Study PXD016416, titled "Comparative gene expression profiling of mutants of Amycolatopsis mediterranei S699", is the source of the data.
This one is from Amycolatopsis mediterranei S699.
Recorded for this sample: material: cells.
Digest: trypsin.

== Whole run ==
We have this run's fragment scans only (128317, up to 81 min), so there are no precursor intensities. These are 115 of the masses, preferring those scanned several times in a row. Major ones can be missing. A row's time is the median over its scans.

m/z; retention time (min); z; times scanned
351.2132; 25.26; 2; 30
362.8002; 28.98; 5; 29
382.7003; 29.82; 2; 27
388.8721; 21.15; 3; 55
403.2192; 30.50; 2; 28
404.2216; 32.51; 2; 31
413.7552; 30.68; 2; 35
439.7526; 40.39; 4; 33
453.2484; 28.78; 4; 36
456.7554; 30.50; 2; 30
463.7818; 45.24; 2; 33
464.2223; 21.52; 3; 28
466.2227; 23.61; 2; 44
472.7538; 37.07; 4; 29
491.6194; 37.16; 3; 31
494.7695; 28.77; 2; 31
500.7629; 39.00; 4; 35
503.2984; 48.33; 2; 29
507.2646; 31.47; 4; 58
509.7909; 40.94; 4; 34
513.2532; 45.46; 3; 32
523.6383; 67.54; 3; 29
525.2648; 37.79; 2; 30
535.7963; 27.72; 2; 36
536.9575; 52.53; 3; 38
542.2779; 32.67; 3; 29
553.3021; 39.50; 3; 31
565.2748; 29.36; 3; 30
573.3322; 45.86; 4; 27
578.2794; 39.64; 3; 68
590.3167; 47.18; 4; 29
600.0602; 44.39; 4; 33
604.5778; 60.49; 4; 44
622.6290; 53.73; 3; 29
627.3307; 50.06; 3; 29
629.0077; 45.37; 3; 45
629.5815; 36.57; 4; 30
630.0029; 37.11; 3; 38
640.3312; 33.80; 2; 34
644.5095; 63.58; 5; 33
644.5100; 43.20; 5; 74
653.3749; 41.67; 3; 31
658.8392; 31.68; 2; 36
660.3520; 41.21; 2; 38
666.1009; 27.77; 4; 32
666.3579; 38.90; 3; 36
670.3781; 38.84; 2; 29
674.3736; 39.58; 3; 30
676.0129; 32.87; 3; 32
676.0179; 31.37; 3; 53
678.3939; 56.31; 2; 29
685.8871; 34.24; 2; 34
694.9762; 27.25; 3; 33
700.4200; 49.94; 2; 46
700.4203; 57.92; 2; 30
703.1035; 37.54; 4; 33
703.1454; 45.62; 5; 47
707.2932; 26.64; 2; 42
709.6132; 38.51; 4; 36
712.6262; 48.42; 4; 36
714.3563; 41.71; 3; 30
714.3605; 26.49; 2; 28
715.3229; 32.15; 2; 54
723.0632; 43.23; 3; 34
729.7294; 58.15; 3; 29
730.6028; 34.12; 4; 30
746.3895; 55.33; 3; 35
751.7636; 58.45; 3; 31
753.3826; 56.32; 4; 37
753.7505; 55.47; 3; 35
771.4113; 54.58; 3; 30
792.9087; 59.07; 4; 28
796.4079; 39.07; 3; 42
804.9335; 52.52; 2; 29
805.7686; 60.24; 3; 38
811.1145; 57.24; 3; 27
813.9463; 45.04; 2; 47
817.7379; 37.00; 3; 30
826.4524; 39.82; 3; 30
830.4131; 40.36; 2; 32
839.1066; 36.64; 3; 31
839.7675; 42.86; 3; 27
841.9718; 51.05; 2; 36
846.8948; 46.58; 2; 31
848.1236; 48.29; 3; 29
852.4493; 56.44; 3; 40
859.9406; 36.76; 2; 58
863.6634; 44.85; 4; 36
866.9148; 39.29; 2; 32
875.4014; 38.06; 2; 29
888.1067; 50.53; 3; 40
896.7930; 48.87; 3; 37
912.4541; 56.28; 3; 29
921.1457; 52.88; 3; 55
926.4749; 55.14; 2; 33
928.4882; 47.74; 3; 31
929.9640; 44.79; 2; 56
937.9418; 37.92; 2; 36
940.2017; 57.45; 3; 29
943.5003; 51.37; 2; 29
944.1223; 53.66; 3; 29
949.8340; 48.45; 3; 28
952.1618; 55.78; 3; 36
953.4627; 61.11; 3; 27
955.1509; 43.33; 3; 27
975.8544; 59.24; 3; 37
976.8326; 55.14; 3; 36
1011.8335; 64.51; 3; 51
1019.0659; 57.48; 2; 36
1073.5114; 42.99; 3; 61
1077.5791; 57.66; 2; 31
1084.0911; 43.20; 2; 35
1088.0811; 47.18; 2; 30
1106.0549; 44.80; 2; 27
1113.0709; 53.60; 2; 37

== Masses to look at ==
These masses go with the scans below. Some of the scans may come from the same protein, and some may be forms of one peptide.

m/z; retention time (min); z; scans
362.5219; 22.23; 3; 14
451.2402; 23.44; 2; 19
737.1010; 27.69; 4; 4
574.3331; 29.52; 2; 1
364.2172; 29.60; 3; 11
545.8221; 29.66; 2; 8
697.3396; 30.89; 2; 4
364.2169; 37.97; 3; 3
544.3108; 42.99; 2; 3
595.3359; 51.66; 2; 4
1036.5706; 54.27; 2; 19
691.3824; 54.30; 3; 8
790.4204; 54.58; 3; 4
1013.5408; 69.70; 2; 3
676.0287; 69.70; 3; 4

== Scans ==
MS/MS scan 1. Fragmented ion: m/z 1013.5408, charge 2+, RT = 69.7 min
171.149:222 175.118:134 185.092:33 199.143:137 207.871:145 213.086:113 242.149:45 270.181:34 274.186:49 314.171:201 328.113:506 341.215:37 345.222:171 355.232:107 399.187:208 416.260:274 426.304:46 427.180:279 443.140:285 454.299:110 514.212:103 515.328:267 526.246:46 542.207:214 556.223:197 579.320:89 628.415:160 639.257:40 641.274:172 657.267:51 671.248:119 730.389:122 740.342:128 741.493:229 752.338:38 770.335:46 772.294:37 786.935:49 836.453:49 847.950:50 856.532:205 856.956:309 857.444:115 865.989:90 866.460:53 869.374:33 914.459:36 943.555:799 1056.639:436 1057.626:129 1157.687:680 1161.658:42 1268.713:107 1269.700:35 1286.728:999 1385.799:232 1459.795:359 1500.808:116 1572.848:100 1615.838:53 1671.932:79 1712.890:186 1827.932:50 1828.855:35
Fragment matches: 175.118 -> y1 | 274.186 -> y2 | 345.222 -> y3 | 416.260 -> y4 | 515.328 -> y5 | 628.415 -> y6 | 741.493 -> y7 | 856.532 -> y8 | 943.555 -> y9 | 1056.639 -> y10 | 1157.687 -> y11 | 1286.728 -> y12 | 1385.799 -> y13 | 1500.808 -> y14 | 1615.838 -> y15 | 1712.890 -> y16 | 856.956 -> y16++ | 1827.932 -> y17 | 914.459 -> y17++ | 199.143 -> b2 | 314.171 -> b3 | 526.246 -> b5 | 641.274 -> b6 | 740.342 -> b7 | 869.374 -> b8 | 1268.713 -> y12-H2O | 1269.700 -> y12-NH3 | 847.950 -> y16-H2O++ | 171.149 -> a2 | 185.092 -> DP-CO internal | 213.086 -> DP internal | 242.149 -> VAA internal | 328.113 -> DPD internal | 341.215 -> VAAV internal | 355.232 -> IVAA internal | 427.180 -> VDPD internal | 443.140 -> DPDD internal | 556.223 -> PDDVE internal | 657.267 -> PDDVET internal
Suggested sequence: VVDPDDVETLSDLIVAAVR
Posterior probability: 99%
From: Nucleoid-associated protein RAM_45720 (RAM_45720, A0A9R0UE45)

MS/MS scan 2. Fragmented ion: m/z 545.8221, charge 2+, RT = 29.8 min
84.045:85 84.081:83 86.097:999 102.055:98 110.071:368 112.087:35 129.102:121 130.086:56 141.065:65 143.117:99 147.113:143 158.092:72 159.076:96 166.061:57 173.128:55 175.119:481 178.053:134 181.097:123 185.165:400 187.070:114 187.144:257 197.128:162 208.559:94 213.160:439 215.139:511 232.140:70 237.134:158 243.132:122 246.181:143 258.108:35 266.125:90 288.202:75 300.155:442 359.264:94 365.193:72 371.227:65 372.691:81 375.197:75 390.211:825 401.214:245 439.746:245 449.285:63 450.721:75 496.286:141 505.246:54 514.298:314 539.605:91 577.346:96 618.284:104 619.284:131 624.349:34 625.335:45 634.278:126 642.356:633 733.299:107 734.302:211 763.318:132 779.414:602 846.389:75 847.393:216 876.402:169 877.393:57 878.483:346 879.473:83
Fragment matches: 175.119 -> y1 | 401.214 -> y3 | 514.298 -> y4 | 642.356 -> y5 | 779.414 -> y6 | 390.211 -> y6++ | 878.483 -> y7 | 439.746 -> y7++ | 496.286 -> y8++ | 213.160 -> b2 | 449.285 -> b4 | 577.346 -> b5 | 158.092 -> y1-NH3 | 624.349 -> y5-H2O | 625.335 -> y5-NH3 | 185.165 -> a2 | 237.134 -> VH internal | 266.125 -> HQ internal | 365.193 -> VHQ internal | 84.045 -> imm. E-H2O | 86.097 -> imm. L/I | 102.055 -> imm. E | 110.071 -> imm. H | 112.087 -> imm. R-NH3
Suggested sequence: VLVHQLPER
Posterior probability: 99%
From: Small ribosomal subunit protein uS4 (rpsD, A0A9R0NRC1)

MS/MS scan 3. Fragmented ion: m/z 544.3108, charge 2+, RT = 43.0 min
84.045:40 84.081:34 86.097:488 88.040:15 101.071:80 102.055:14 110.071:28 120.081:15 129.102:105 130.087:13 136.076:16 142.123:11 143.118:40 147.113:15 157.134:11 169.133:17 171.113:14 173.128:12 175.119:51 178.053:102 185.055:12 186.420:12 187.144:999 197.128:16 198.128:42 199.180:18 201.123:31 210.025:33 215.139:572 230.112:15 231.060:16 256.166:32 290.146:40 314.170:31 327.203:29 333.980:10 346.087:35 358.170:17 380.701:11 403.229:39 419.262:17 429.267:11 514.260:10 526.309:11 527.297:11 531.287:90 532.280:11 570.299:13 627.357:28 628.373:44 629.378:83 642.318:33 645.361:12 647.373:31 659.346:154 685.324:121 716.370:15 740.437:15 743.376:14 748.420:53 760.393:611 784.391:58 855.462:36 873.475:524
Fragment matches: no ion series assigned
Suggested sequence: not identified

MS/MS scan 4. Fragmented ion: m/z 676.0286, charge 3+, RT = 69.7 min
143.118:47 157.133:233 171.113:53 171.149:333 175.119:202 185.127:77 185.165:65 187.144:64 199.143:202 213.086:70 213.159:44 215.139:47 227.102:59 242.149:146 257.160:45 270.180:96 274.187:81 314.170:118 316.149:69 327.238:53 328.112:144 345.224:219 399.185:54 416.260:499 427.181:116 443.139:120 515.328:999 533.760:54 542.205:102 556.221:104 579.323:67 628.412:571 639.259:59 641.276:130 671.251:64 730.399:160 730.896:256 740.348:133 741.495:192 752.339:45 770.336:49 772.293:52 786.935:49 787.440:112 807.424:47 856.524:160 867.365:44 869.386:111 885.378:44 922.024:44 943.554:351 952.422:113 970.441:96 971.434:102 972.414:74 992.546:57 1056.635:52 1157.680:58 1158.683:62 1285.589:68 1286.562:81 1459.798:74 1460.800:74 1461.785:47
Same neutral mass as scan 1, at another charge and at about the same time. The peaks in common include scan 1's y4, y5, y6, y7, y8, y9, y10 and y11.
Fragment matches: 175.119 -> y1 | 274.187 -> y2 | 345.224 -> y3 | 416.260 -> y4 | 515.328 -> y5 | 628.412 -> y6 | 741.495 -> y7 | 856.524 -> y8 | 943.554 -> y9 | 1056.635 -> y10 | 1157.680 -> y11 | 199.143 -> b2 | 314.170 -> b3 | 641.276 -> b6 | 740.348 -> b7 | 869.386 -> b8 | 970.441 -> b9 | 257.160 -> y2-NH3 | 952.422 -> b9-H2O | 171.149 -> a2 | 143.118 -> VA-CO internal | 171.113 -> VA internal | 185.165 -> IV-CO internal | 187.144 -> TL-CO internal | 213.086 -> DP internal | 213.159 -> IV internal | 215.139 -> TL internal | 242.149 -> VAA internal | 316.149 -> LSD internal | 328.112 -> DPD internal | 427.181 -> VDPD internal | 443.139 -> DPDD internal | 556.221 -> PDDVE internal | 1158.683 -> y11 isotope
Suggested sequence: VVDPDDVETLSDLIVAAVR
Posterior probability: 99%
From: Nucleoid-associated protein RAM_45720 (RAM_45720, A0A9R0UE45)

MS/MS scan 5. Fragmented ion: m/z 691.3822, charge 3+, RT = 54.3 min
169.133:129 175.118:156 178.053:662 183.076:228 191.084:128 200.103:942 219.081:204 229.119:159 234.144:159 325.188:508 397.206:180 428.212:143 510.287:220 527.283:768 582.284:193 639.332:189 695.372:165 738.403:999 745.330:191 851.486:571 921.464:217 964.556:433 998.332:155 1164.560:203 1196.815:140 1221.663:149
Fragment matches: 234.144 -> y2 | 397.206 -> y3 | 510.287 -> y4 | 639.332 -> y5 | 738.403 -> y6 | 851.486 -> y7 | 964.556 -> y8 | 200.103 -> b2 | 428.212 -> b4 | 527.283 -> b5 | 1221.663 -> b11 | 183.076 -> b2-NH3 | 229.119 -> ID internal | 325.188 -> PVQ internal | 582.284 -> PVQEQ internal | 695.372 -> PVQEQL internal
Suggested sequence: AQIDVPVQEQLIVELYSK
Posterior probability: 99%
From: Small ribosomal subunit protein uS4 (rpsD, A0A9R0NRC1)

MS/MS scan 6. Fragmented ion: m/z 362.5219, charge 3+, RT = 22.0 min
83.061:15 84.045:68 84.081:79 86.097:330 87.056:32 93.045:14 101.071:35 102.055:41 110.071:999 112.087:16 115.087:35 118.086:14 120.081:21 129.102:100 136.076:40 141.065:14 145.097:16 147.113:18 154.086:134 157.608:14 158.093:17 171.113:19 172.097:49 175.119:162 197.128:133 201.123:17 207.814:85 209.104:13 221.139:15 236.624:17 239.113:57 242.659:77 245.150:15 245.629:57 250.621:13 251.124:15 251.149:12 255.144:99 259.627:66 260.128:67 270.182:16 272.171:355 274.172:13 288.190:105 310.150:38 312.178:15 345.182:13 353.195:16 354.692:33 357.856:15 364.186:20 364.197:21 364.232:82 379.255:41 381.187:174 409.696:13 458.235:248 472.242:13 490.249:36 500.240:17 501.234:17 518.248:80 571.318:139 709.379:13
Fragment matches: no ion series assigned
Suggested sequence: not identified

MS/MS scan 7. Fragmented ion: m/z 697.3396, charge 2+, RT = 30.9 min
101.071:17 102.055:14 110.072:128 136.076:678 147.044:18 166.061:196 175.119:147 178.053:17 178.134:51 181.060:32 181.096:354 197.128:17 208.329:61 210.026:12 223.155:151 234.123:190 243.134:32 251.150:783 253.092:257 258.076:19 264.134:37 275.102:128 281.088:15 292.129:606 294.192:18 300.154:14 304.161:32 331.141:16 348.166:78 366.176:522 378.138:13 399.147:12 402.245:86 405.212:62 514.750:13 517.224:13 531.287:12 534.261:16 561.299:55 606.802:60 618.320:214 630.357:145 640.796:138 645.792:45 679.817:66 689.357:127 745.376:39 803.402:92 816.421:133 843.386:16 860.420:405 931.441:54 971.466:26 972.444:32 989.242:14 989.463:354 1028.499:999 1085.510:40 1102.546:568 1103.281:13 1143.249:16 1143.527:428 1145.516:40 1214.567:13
Fragment matches: 175.119 -> y1 | 304.161 -> y2 | 561.299 -> y5 | 618.320 -> y6 | 689.357 -> y7 | 803.402 -> y8 | 860.420 -> y9 | 989.463 -> y10 | 1102.546 -> y11 | 292.129 -> b2 | 405.212 -> b3 | 534.261 -> b4 | 843.386 -> y9-NH3 | 972.444 -> y10-NH3 | 606.802 -> y12-H2O++ | 275.102 -> b2-NH3 | 517.224 -> b4-NH3 | 264.134 -> a2 | 243.134 -> LE internal | 300.154 -> LEG internal | 101.071 -> imm. Q | 102.055 -> imm. E | 136.076 -> imm. Y
Suggested sequence: YQLEGNAGGTVER
Posterior probability: 99%
From: Activator of Hsp90 ATPase homologue 1/2-like C-terminal domain-containing protein (RAM_14520, A0A9R0NVI7)

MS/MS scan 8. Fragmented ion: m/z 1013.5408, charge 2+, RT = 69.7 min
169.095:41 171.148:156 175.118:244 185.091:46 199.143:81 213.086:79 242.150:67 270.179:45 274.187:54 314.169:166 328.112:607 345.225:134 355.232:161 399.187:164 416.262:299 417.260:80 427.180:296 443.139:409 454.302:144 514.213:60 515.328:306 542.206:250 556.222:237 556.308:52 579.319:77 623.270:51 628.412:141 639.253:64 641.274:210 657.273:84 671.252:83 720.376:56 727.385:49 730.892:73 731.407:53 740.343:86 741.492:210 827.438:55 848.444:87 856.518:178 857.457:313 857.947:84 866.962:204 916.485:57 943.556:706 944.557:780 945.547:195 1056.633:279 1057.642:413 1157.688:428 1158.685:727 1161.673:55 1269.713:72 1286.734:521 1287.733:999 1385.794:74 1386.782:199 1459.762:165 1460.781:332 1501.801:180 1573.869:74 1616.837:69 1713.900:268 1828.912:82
Same precursor as scan 1 and at about the same time. Shared peaks include that scan's y6, y7, y8, y9, y10, y11, y12 and y13.
Fragment matches: 175.118 -> y1 | 274.187 -> y2 | 345.225 -> y3 | 416.262 -> y4 | 515.328 -> y5 | 628.412 -> y6 | 741.492 -> y7 | 856.518 -> y8 | 943.556 -> y9 | 1056.633 -> y10 | 1157.688 -> y11 | 1286.734 -> y12 | 1385.794 -> y13 | 199.143 -> b2 | 314.169 -> b3 | 641.274 -> b6 | 740.343 -> b7 | 1269.713 -> y12-NH3 | 848.444 -> y16-NH3++ | 623.270 -> b6-H2O | 171.148 -> a2 | 242.150 -> VAA internal | 328.112 -> DPD internal | 355.232 -> IVAA internal | 427.180 -> VDPD internal | 443.139 -> DPDD internal | 556.222 -> PDDVE internal | 657.273 -> PDDVET internal | 944.557 -> y9 isotope
Suggested sequence: VVDPDDVETLSDLIVAAVR
Posterior probability: 99%
From: Nucleoid-associated protein RAM_45720 (RAM_45720, A0A9R0UE45)

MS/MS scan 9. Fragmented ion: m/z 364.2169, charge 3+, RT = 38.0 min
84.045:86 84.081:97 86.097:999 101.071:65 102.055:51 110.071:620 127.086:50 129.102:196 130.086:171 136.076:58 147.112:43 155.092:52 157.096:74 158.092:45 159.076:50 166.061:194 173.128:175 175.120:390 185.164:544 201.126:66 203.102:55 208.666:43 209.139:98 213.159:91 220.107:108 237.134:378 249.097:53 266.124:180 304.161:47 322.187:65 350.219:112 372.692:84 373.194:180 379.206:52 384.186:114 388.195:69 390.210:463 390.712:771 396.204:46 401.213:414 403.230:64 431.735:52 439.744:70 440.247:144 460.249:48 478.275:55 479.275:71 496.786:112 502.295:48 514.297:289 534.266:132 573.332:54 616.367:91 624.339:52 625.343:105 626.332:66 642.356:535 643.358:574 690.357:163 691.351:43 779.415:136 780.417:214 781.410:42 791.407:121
Same neutral mass as scan 2, at another charge, but 8 min later. The peaks in common include that scan's b2, y1, y3, y4, y5, y6, y6++ and y7++.
Fragment matches: 175.120 -> y1 | 304.161 -> y2 | 401.213 -> y3 | 514.297 -> y4 | 642.356 -> y5 | 779.415 -> y6 | 390.210 -> y6++ | 439.744 -> y7++ | 213.159 -> b2 | 158.092 -> y1-NH3 | 384.186 -> y3-NH3 | 624.339 -> y5-H2O | 185.164 -> a2 | 209.139 -> VH-CO internal | 237.134 -> VH internal | 266.124 -> HQ internal | 350.219 -> LVH internal | 379.206 -> HQL internal | 478.275 -> LVHQ internal | 84.045 -> imm. E-H2O | 86.097 -> imm. L/I | 101.071 -> imm. Q | 102.055 -> imm. E | 110.071 -> imm. H
Suggested sequence: VLVHQLPER
Posterior probability: 99%
From: Small ribosomal subunit protein uS4 (rpsD, A0A9R0NRC1)

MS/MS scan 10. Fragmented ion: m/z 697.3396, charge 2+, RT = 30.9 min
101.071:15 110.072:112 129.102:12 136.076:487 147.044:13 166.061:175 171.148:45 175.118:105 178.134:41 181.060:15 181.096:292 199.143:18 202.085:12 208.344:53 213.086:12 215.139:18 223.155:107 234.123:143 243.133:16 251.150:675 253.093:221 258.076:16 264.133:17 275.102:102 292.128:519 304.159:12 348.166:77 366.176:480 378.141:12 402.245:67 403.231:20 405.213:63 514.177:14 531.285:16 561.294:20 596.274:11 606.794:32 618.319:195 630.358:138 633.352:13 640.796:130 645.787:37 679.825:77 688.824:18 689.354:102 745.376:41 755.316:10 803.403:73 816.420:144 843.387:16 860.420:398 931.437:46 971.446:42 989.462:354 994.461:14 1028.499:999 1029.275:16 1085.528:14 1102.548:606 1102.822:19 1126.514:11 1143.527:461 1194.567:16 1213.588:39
Same precursor as scan 7 and at about the same time. Shared peaks include that scan's y2, y5, y6, y7, y8, y9, y10 and y11.
Fragment matches: 175.118 -> y1 | 304.159 -> y2 | 403.231 -> y3 | 561.294 -> y5 | 618.319 -> y6 | 689.354 -> y7 | 803.403 -> y8 | 860.420 -> y9 | 989.462 -> y10 | 1102.548 -> y11 | 292.128 -> b2 | 405.213 -> b3 | 843.387 -> y9-NH3 | 971.446 -> y10-H2O | 1085.528 -> y11-NH3 | 1213.588 -> y12-NH3 | 606.794 -> y12-H2O++ | 275.102 -> b2-NH3 | 264.133 -> a2 | 688.824 -> prec-NH3++ | 101.071 -> imm. Q | 136.076 -> imm. Y
Suggested sequence: YQLEGNAGGTVER
Posterior probability: 99%
From: Activator of Hsp90 ATPase homologue 1/2-like C-terminal domain-containing protein (RAM_14520, A0A9R0NVI7)

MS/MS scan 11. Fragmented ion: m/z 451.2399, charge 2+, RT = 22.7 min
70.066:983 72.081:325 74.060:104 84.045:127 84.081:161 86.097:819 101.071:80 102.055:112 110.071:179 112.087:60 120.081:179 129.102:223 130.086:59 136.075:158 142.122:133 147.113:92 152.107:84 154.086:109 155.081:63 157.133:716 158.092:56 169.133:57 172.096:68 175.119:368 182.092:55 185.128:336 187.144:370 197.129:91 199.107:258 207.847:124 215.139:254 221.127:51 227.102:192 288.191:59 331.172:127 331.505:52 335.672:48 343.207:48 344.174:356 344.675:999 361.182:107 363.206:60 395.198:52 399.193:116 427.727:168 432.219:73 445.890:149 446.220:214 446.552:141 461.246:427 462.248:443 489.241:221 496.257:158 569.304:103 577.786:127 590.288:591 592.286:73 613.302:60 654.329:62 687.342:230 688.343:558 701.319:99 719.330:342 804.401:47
Fragment matches: 175.119 -> y1 | 461.246 -> y5 | 590.288 -> y6 | 687.342 -> y7 | 344.174 -> y7++ | 215.139 -> b2 | 158.092 -> y1-NH3 | 197.129 -> b2-H2O | 187.144 -> a2 | 70.066 -> imm. P | 74.060 -> imm. T | 84.045 -> imm. E-H2O | 86.097 -> imm. L/I | 102.055 -> imm. E | 112.087 -> imm. R-NH3
Suggested sequence: LTPEGAGTR
Posterior probability: 99%
From: Activator of Hsp90 ATPase homologue 1/2-like C-terminal domain-containing protein (RAM_14520, A0A9R0NVI7)
Another precursor seems to contribute: ALETGAADR, 2+, precursor 452.23. Ions: 185.128 -> b2 | 361.182 -> y3 | 432.219 -> y4 | 489.241 -> y5 | 719.330 -> y7

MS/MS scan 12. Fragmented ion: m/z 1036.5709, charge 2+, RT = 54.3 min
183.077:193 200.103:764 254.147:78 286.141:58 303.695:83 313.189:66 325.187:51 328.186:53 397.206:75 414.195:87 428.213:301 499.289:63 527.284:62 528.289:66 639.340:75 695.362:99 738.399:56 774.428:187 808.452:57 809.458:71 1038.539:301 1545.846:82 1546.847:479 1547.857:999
Same neutral mass as scan 5, at another charge and at about the same time. Shared peaks include scan 5's b2, b4, b5, y3, y5 and y6.
Fragment matches: 397.206 -> y3 | 639.340 -> y5 | 738.399 -> y6 | 1545.846 -> y13 | 200.103 -> b2 | 313.189 -> b3 | 428.213 -> b4 | 527.284 -> b5 | 183.077 -> b2-NH3 | 499.289 -> a5 | 325.187 -> PVQ internal | 328.186 -> IDV internal
Suggested sequence: AQIDVPVQEQLIVELYSK
Posterior probability: 90%
From: Small ribosomal subunit protein uS4 (rpsD, A0A9R0NRC1)

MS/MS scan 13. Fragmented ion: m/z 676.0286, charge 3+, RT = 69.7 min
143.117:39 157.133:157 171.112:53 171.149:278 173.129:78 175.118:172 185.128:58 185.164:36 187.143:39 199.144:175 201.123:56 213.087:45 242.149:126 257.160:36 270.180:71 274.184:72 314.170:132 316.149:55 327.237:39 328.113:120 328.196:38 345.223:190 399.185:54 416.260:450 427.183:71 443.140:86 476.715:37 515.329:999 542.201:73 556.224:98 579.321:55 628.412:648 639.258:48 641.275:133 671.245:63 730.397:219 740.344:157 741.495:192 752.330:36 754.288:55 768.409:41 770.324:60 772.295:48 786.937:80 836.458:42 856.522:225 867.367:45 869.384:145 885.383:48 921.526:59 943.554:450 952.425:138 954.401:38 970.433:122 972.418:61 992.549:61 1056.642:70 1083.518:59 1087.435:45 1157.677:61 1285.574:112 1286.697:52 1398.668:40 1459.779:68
Same precursor as scan 4 and at about the same time. Shared peaks include that scan's y4, y5, y6, y7, y8, y9, y10 and y11.
Fragment matches: 175.118 -> y1 | 274.184 -> y2 | 345.223 -> y3 | 416.260 -> y4 | 515.329 -> y5 | 628.412 -> y6 | 741.495 -> y7 | 856.522 -> y8 | 943.554 -> y9 | 1056.642 -> y10 | 1157.677 -> y11 | 199.144 -> b2 | 314.170 -> b3 | 641.275 -> b6 | 740.344 -> b7 | 869.384 -> b8 | 970.433 -> b9 | 1083.518 -> b10 | 1285.574 -> b12 | 1398.668 -> b13 | 257.160 -> y2-NH3 | 328.196 -> y3-NH3 | 952.425 -> b9-H2O | 171.149 -> a2 | 143.117 -> VA-CO internal | 171.112 -> VA internal | 173.129 -> LS-CO internal | 201.123 -> LS internal | 213.087 -> DP internal | 242.149 -> VAA internal | 316.149 -> LSD internal | 328.113 -> DPD internal | 427.183 -> VDPD internal | 443.140 -> DPDD internal | 556.224 -> PDDVE internal
Suggested sequence: VVDPDDVETLSDLIVAAVR
Posterior probability: 99%
From: Nucleoid-associated protein RAM_45720 (RAM_45720, A0A9R0UE45)

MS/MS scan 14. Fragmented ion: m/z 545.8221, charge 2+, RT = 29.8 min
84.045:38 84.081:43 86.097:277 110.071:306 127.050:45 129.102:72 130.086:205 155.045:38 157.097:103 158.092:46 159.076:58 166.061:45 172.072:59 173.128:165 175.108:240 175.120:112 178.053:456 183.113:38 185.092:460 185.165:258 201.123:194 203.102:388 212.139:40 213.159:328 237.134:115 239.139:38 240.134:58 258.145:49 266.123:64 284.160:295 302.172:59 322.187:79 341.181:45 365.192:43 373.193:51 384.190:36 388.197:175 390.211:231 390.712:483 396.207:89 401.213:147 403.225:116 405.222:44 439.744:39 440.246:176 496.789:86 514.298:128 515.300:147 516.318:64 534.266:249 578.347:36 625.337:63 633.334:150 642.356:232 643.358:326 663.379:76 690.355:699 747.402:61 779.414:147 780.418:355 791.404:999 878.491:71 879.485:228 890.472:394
The same precursor as scan 2 and at about the same time. Recurring here: scan 2's y1, y3, y4, y5, y6, y6++, y7 and y7++.
Fragment matches: 175.120 -> y1 | 401.213 -> y3 | 514.298 -> y4 | 642.356 -> y5 | 779.414 -> y6 | 390.211 -> y6++ | 878.491 -> y7 | 439.744 -> y7++ | 213.159 -> b2 | 158.092 -> y1-NH3 | 384.190 -> y3-NH3 | 185.165 -> a2 | 365.192 -> VHQ internal | 84.045 -> imm. E-H2O | 86.097 -> imm. L/I | 110.071 -> imm. H
Suggested sequence: VLVHQLPER
Posterior probability: 99%
From: Small ribosomal subunit protein uS4 (rpsD, A0A9R0NRC1)

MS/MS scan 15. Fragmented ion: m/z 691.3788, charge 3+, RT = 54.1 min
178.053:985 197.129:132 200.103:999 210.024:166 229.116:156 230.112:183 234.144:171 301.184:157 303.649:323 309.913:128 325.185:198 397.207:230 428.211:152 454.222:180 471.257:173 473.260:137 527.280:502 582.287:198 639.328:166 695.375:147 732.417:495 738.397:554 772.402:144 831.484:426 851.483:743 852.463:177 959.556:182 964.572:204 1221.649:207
The same precursor as scan 5 and at about the same time. The peaks in common include that scan's b5, b11, y2, y3, y5, y6, y7 and y8.
Fragment matches: 234.144 -> y2 | 397.207 -> y3 | 639.328 -> y5 | 738.397 -> y6 | 851.483 -> y7 | 964.572 -> y8 | 200.103 -> b2 | 428.211 -> b4 | 527.280 -> b5 | 1221.649 -> b11 | 197.129 -> VP internal | 229.116 -> ID internal | 325.185 -> PVQ internal | 582.287 -> PVQEQ internal
Suggested sequence: AQIDVPVQEQLIVELYSK
Posterior probability: 99%
From: Small ribosomal subunit protein uS4 (rpsD, A0A9R0NRC1)
Another precursor seems to contribute: VHHVVAELTQQVETTLLR, 3+, precursor 691.72. Ions: 473.260 -> b4 | 732.417 -> y6 | 772.402 -> b7 | 831.484 -> y7

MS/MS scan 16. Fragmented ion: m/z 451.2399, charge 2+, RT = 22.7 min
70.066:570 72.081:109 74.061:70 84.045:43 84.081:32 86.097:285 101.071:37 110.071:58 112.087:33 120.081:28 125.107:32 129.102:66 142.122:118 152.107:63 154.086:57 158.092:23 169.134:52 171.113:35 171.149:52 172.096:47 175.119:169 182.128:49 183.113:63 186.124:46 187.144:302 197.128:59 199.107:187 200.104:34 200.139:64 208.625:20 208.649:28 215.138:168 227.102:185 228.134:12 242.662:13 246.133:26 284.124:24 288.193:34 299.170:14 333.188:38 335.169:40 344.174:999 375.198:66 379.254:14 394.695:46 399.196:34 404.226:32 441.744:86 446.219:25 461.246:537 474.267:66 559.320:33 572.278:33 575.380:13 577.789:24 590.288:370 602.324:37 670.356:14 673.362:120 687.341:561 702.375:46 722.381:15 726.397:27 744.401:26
Same precursor as scan 11 and at about the same time. Recurring here: scan 11's b2, y1, y5, y6, y7 and y7++.
Fragment matches: 175.119 -> y1 | 333.188 -> y3 | 404.226 -> y4 | 461.246 -> y5 | 590.288 -> y6 | 687.341 -> y7 | 344.174 -> y7++ | 394.695 -> y8++ | 215.138 -> b2 | 158.092 -> y1-NH3 | 572.278 -> y6-H2O | 335.169 -> y7-H2O++ | 197.128 -> b2-H2O | 187.144 -> a2 | 171.113 -> TP-CO internal | 199.107 -> TP internal | 227.102 -> PE internal | 284.124 -> PEG internal | 70.066 -> imm. P | 74.061 -> imm. T | 84.045 -> imm. E-H2O | 86.097 -> imm. L/I | 112.087 -> imm. R-NH3
Suggested sequence: LTPEGAGTR
Posterior probability: 99%
From: Activator of Hsp90 ATPase homologue 1/2-like C-terminal domain-containing protein (RAM_14520, A0A9R0NVI7)
Another precursor seems to contribute: QVAQVAER, 2+, precursor 450.75. Ions: 228.134 -> b2 | 299.170 -> b3 | 375.198 -> y3 | 474.267 -> y4 | 602.324 -> y5 | 673.362 -> y6

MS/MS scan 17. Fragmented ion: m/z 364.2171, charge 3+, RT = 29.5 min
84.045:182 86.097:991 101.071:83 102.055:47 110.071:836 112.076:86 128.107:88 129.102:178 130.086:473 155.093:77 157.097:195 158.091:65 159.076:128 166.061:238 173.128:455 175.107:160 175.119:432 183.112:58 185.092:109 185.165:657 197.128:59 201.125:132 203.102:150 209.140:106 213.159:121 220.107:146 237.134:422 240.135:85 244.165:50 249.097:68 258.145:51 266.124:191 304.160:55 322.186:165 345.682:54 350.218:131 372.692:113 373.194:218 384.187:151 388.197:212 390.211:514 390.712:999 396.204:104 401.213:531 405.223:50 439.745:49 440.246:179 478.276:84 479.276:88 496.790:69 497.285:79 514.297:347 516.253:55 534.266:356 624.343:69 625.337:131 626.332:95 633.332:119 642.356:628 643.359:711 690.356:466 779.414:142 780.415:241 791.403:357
The same neutral mass as scan 2, at another charge and at about the same time. Recurring here: scan 2's b2, y1, y3, y4, y5, y6, y6++ and y7++.
Fragment matches: 175.119 -> y1 | 304.160 -> y2 | 401.213 -> y3 | 514.297 -> y4 | 642.356 -> y5 | 779.414 -> y6 | 390.211 -> y6++ | 439.745 -> y7++ | 213.159 -> b2 | 158.091 -> y1-NH3 | 384.187 -> y3-NH3 | 624.343 -> y5-H2O | 185.165 -> a2 | 350.218 -> LVH internal | 478.276 -> LVHQ internal | 84.045 -> imm. E-H2O | 86.097 -> imm. L/I | 101.071 -> imm. Q | 102.055 -> imm. E | 110.071 -> imm. H
Suggested sequence: VLVHQLPER
Posterior probability: 99%
From: Small ribosomal subunit protein uS4 (rpsD, A0A9R0NRC1)

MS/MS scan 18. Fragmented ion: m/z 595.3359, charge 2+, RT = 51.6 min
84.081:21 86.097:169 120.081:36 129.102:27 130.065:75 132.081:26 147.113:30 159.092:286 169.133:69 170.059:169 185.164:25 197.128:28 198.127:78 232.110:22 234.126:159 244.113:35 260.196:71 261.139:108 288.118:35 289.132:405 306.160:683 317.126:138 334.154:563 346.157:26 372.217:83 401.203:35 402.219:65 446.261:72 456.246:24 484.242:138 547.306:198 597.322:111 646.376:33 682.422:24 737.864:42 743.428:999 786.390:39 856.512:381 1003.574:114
Fragment matches: 147.113 -> y1 | 260.196 -> y2 | 446.261 -> y4 | 547.306 -> y5 | 646.376 -> y6 | 743.428 -> y7 | 372.217 -> y7++ | 856.512 -> y8 | 1003.574 -> y9 | 334.154 -> b2 | 129.102 -> y1-H2O | 306.160 -> a2 | 169.133 -> PV-CO internal | 197.128 -> PV internal | 288.118 -> TGE internal | 401.203 -> TGEL internal | 484.242 -> PVTGE internal | 597.322 -> PVTGEL internal | 84.081 -> imm. K-NH3 | 86.097 -> imm. L/I | 120.081 -> imm. F | 159.092 -> imm. W
Suggested sequence: WFLPVTGELK
Posterior probability: 99%
From: Activator of Hsp90 ATPase homologue 1/2-like C-terminal domain-containing protein (RAM_14520, A0A9R0NVI7)

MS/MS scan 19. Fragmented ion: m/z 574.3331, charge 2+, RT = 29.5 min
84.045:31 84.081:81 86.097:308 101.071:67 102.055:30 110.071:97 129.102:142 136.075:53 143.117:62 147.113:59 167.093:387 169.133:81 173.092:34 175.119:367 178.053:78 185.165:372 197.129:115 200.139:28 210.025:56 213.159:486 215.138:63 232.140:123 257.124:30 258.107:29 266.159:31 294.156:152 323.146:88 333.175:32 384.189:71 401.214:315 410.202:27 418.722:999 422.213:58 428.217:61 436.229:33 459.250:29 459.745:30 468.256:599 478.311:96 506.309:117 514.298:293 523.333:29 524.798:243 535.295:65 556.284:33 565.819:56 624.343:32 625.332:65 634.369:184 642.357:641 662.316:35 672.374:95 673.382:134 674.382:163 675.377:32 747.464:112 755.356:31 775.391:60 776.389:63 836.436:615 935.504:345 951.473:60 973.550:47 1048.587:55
Relative to scan 2, the neutral mass is about 57.02 Da heavier. Recurring here: scan 2's b2, y1, y3, y4 and y5. Moved by the same mass, divided by the ion's charge: that scan's b4 to 506.309, b5 to 634.369, y6 to 836.436, y6++ to 418.722, y7 to 935.504.
Fragment matches: 175.119 -> y1 | 401.214 -> y3 | 514.298 -> y4 | 642.357 -> y5 | 836.436 -> y6 | 418.722 -> y6++ | 935.504 -> y7 | 468.256 -> y7++ | 1048.587 -> y8 | 524.798 -> y8++ | 213.159 -> b2 | 506.309 -> b4 | 634.369 -> b5 | 973.550 -> b8 | 384.189 -> y3-NH3 | 624.343 -> y5-H2O | 625.332 -> y5-NH3 | 459.250 -> y7-H2O++ | 459.745 -> y7-NH3++ | 185.165 -> a2 | 478.311 -> a4 | 565.819 -> prec-NH3++ | 266.159 -> VH(+57.02)-CO internal | 294.156 -> VH(+57.02) internal | 323.146 -> H(+57.02)Q internal | 422.213 -> VH(+57.02)Q internal | 436.229 -> H(+57.02)QL internal | 535.295 -> LVH(+57.02)Q internal | 84.045 -> imm. E-H2O | 86.097 -> imm. L/I | 101.071 -> imm. Q | 102.055 -> imm. E | 110.071 -> imm. H
Suggested sequence: VLVH(+57.02)QLPER
Posterior probability: 90%
From: Small ribosomal subunit protein uS4 (rpsD, A0A9R0NRC1)

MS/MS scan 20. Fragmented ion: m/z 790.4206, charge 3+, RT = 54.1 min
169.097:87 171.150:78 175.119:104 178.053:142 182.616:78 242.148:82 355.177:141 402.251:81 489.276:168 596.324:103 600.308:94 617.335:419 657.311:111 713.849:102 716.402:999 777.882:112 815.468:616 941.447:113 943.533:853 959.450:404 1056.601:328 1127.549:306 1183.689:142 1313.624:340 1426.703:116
Fragment matches: 175.119 -> y1 | 402.251 -> y3 | 489.276 -> y4 | 617.335 -> y5 | 716.402 -> y6 | 815.468 -> y7 | 943.533 -> y8 | 1056.601 -> y9 | 959.450 -> b8 | 1127.549 -> b10 | 1313.624 -> b11 | 657.311 -> b11++ | 1426.703 -> b12 | 713.849 -> b12++ | 777.882 -> b13++ | 600.308 -> y5-NH3 | 941.447 -> b8-H2O | 169.097 -> PA internal | 242.148 -> LQ internal | 355.177 -> PAW internal
Suggested sequence: ESFGD(+57.02)RPIPAWLQVVQSNLR
Posterior probability: 35%
Next best: E(+57.02)SFGDRPIPAWLQVVQSNLR - 25%
The site of the modification is ambiguous.
From: Small ribosomal subunit protein uS4 (rpsD, A0A9R0NRC1), if the peptide is right

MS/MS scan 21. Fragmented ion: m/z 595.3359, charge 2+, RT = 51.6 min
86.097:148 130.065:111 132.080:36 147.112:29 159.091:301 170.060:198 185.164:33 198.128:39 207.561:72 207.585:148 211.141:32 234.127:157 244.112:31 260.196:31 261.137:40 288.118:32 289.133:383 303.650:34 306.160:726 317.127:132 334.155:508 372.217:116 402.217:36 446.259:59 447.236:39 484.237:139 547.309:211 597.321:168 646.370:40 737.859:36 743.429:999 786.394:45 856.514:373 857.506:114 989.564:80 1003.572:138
Same precursor as scan 18 and at about the same time. Shared peaks include scan 18's y2, y4, y5, y6, y7, y7++, y8 and y9.
Fragment matches: 147.112 -> y1 | 260.196 -> y2 | 446.259 -> y4 | 547.309 -> y5 | 646.370 -> y6 | 743.429 -> y7 | 372.217 -> y7++ | 856.514 -> y8 | 1003.572 -> y9 | 334.155 -> b2 | 447.236 -> b3 | 306.160 -> a2 | 211.141 -> LP internal | 288.118 -> TGE internal | 484.237 -> PVTGE internal | 597.321 -> PVTGEL internal | 86.097 -> imm. L/I | 159.091 -> imm. W
Suggested sequence: WFLPVTGELK
Posterior probability: 99%
From: Activator of Hsp90 ATPase homologue 1/2-like C-terminal domain-containing protein (RAM_14520, A0A9R0NVI7)

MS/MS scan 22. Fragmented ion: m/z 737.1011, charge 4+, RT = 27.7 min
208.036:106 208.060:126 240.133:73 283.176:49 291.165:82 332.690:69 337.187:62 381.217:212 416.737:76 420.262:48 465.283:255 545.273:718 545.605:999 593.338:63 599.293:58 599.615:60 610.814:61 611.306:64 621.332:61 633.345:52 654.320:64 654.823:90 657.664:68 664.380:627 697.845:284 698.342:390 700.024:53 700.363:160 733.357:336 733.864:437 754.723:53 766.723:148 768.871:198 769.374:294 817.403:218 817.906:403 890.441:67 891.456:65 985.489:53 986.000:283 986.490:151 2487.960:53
Fragment matches: no ion series assigned
Suggested sequence: no reliable match

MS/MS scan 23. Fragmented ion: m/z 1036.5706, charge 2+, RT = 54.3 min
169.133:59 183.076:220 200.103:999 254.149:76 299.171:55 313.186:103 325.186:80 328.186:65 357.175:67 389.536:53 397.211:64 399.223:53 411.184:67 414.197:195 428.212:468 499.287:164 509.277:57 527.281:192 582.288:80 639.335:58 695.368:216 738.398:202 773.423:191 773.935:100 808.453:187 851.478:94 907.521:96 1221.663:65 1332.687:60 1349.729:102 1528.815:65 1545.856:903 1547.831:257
Same precursor as scan 12 and at about the same time. Recurring here: scan 12's b2, b3, b4, b5, y3, y5, y6 and y13.
Fragment matches: 397.211 -> y3 | 639.335 -> y5 | 738.398 -> y6 | 1349.729 -> y11 | 1545.856 -> y13 | 773.423 -> y13++ | 200.103 -> b2 | 313.186 -> b3 | 428.212 -> b4 | 527.281 -> b5 | 851.478 -> b8 | 1221.663 -> b11 | 1332.687 -> y11-NH3 | 1528.815 -> y13-NH3 | 183.076 -> b2-NH3 | 411.184 -> b4-NH3 | 509.277 -> b5-H2O | 499.287 -> a5 | 325.186 -> PVQ internal | 328.186 -> IDV internal | 357.175 -> QID internal | 582.288 -> PVQEQ internal | 695.368 -> PVQEQL internal
Suggested sequence: AQIDVPVQEQLIVELYSK
Posterior probability: 99%
From: Small ribosomal subunit protein uS4 (rpsD, A0A9R0NRC1)

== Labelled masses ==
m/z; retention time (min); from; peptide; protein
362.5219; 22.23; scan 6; unknown; -
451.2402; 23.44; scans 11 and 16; LTPEGAGTR; Activator of Hsp90 ATPase homologue 1/2-like C-terminal domain-containing protein (A0A9R0NVI7)
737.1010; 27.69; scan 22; unknown; -
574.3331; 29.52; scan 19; VLVH(+57.02)QLPER; rpsD
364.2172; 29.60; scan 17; VLVHQLPER; rpsD
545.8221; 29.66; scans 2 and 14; VLVHQLPER; rpsD
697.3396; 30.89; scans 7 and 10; YQLEGNAGGTVER; Activator of Hsp90 ATPase homologue 1/2-like C-terminal domain-containing protein (A0A9R0NVI7)
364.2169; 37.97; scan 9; VLVHQLPER; rpsD
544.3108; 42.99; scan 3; unknown; -
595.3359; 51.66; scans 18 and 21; WFLPVTGELK; Activator of Hsp90 ATPase homologue 1/2-like C-terminal domain-containing protein (A0A9R0NVI7)
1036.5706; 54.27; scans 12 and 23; AQIDVPVQEQLIVELYSK; rpsD
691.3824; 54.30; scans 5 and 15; AQIDVPVQEQLIVELYSK; rpsD
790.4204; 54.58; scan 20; ESFGD(+57.02)RPIPAWLQVVQSNLR (only a guess); rpsD, if the peptide is right
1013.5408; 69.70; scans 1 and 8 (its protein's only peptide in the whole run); VVDPDDVETLSDLIVAAVR; Nucleoid-associated protein RAM_45720 (A0A9R0UE45) (rests on one peptide)
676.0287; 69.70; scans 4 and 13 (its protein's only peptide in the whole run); VVDPDDVETLSDLIVAAVR; Nucleoid-associated protein RAM_45720 (A0A9R0UE45) (rests on one peptide)

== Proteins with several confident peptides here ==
- Scans 2, 5, 9, 12, 14, 15, 17, 19 and 23: 2 peptides of Small ribosomal subunit protein uS4 (rpsD, A0A9R0NRC1). These scans cover residues 175-201 of its 201 residues. Scan 20 may belong here too.
- Scans 7, 10, 11, 16, 18 and 21: 3 peptides of Activator of Hsp90 ATPase homologue 1/2-like C-terminal domain-containing protein (RAM_14520, A0A9R0NVI7). These scans cover residues 54-63, 68-80 and 104-112 of its 211 residues.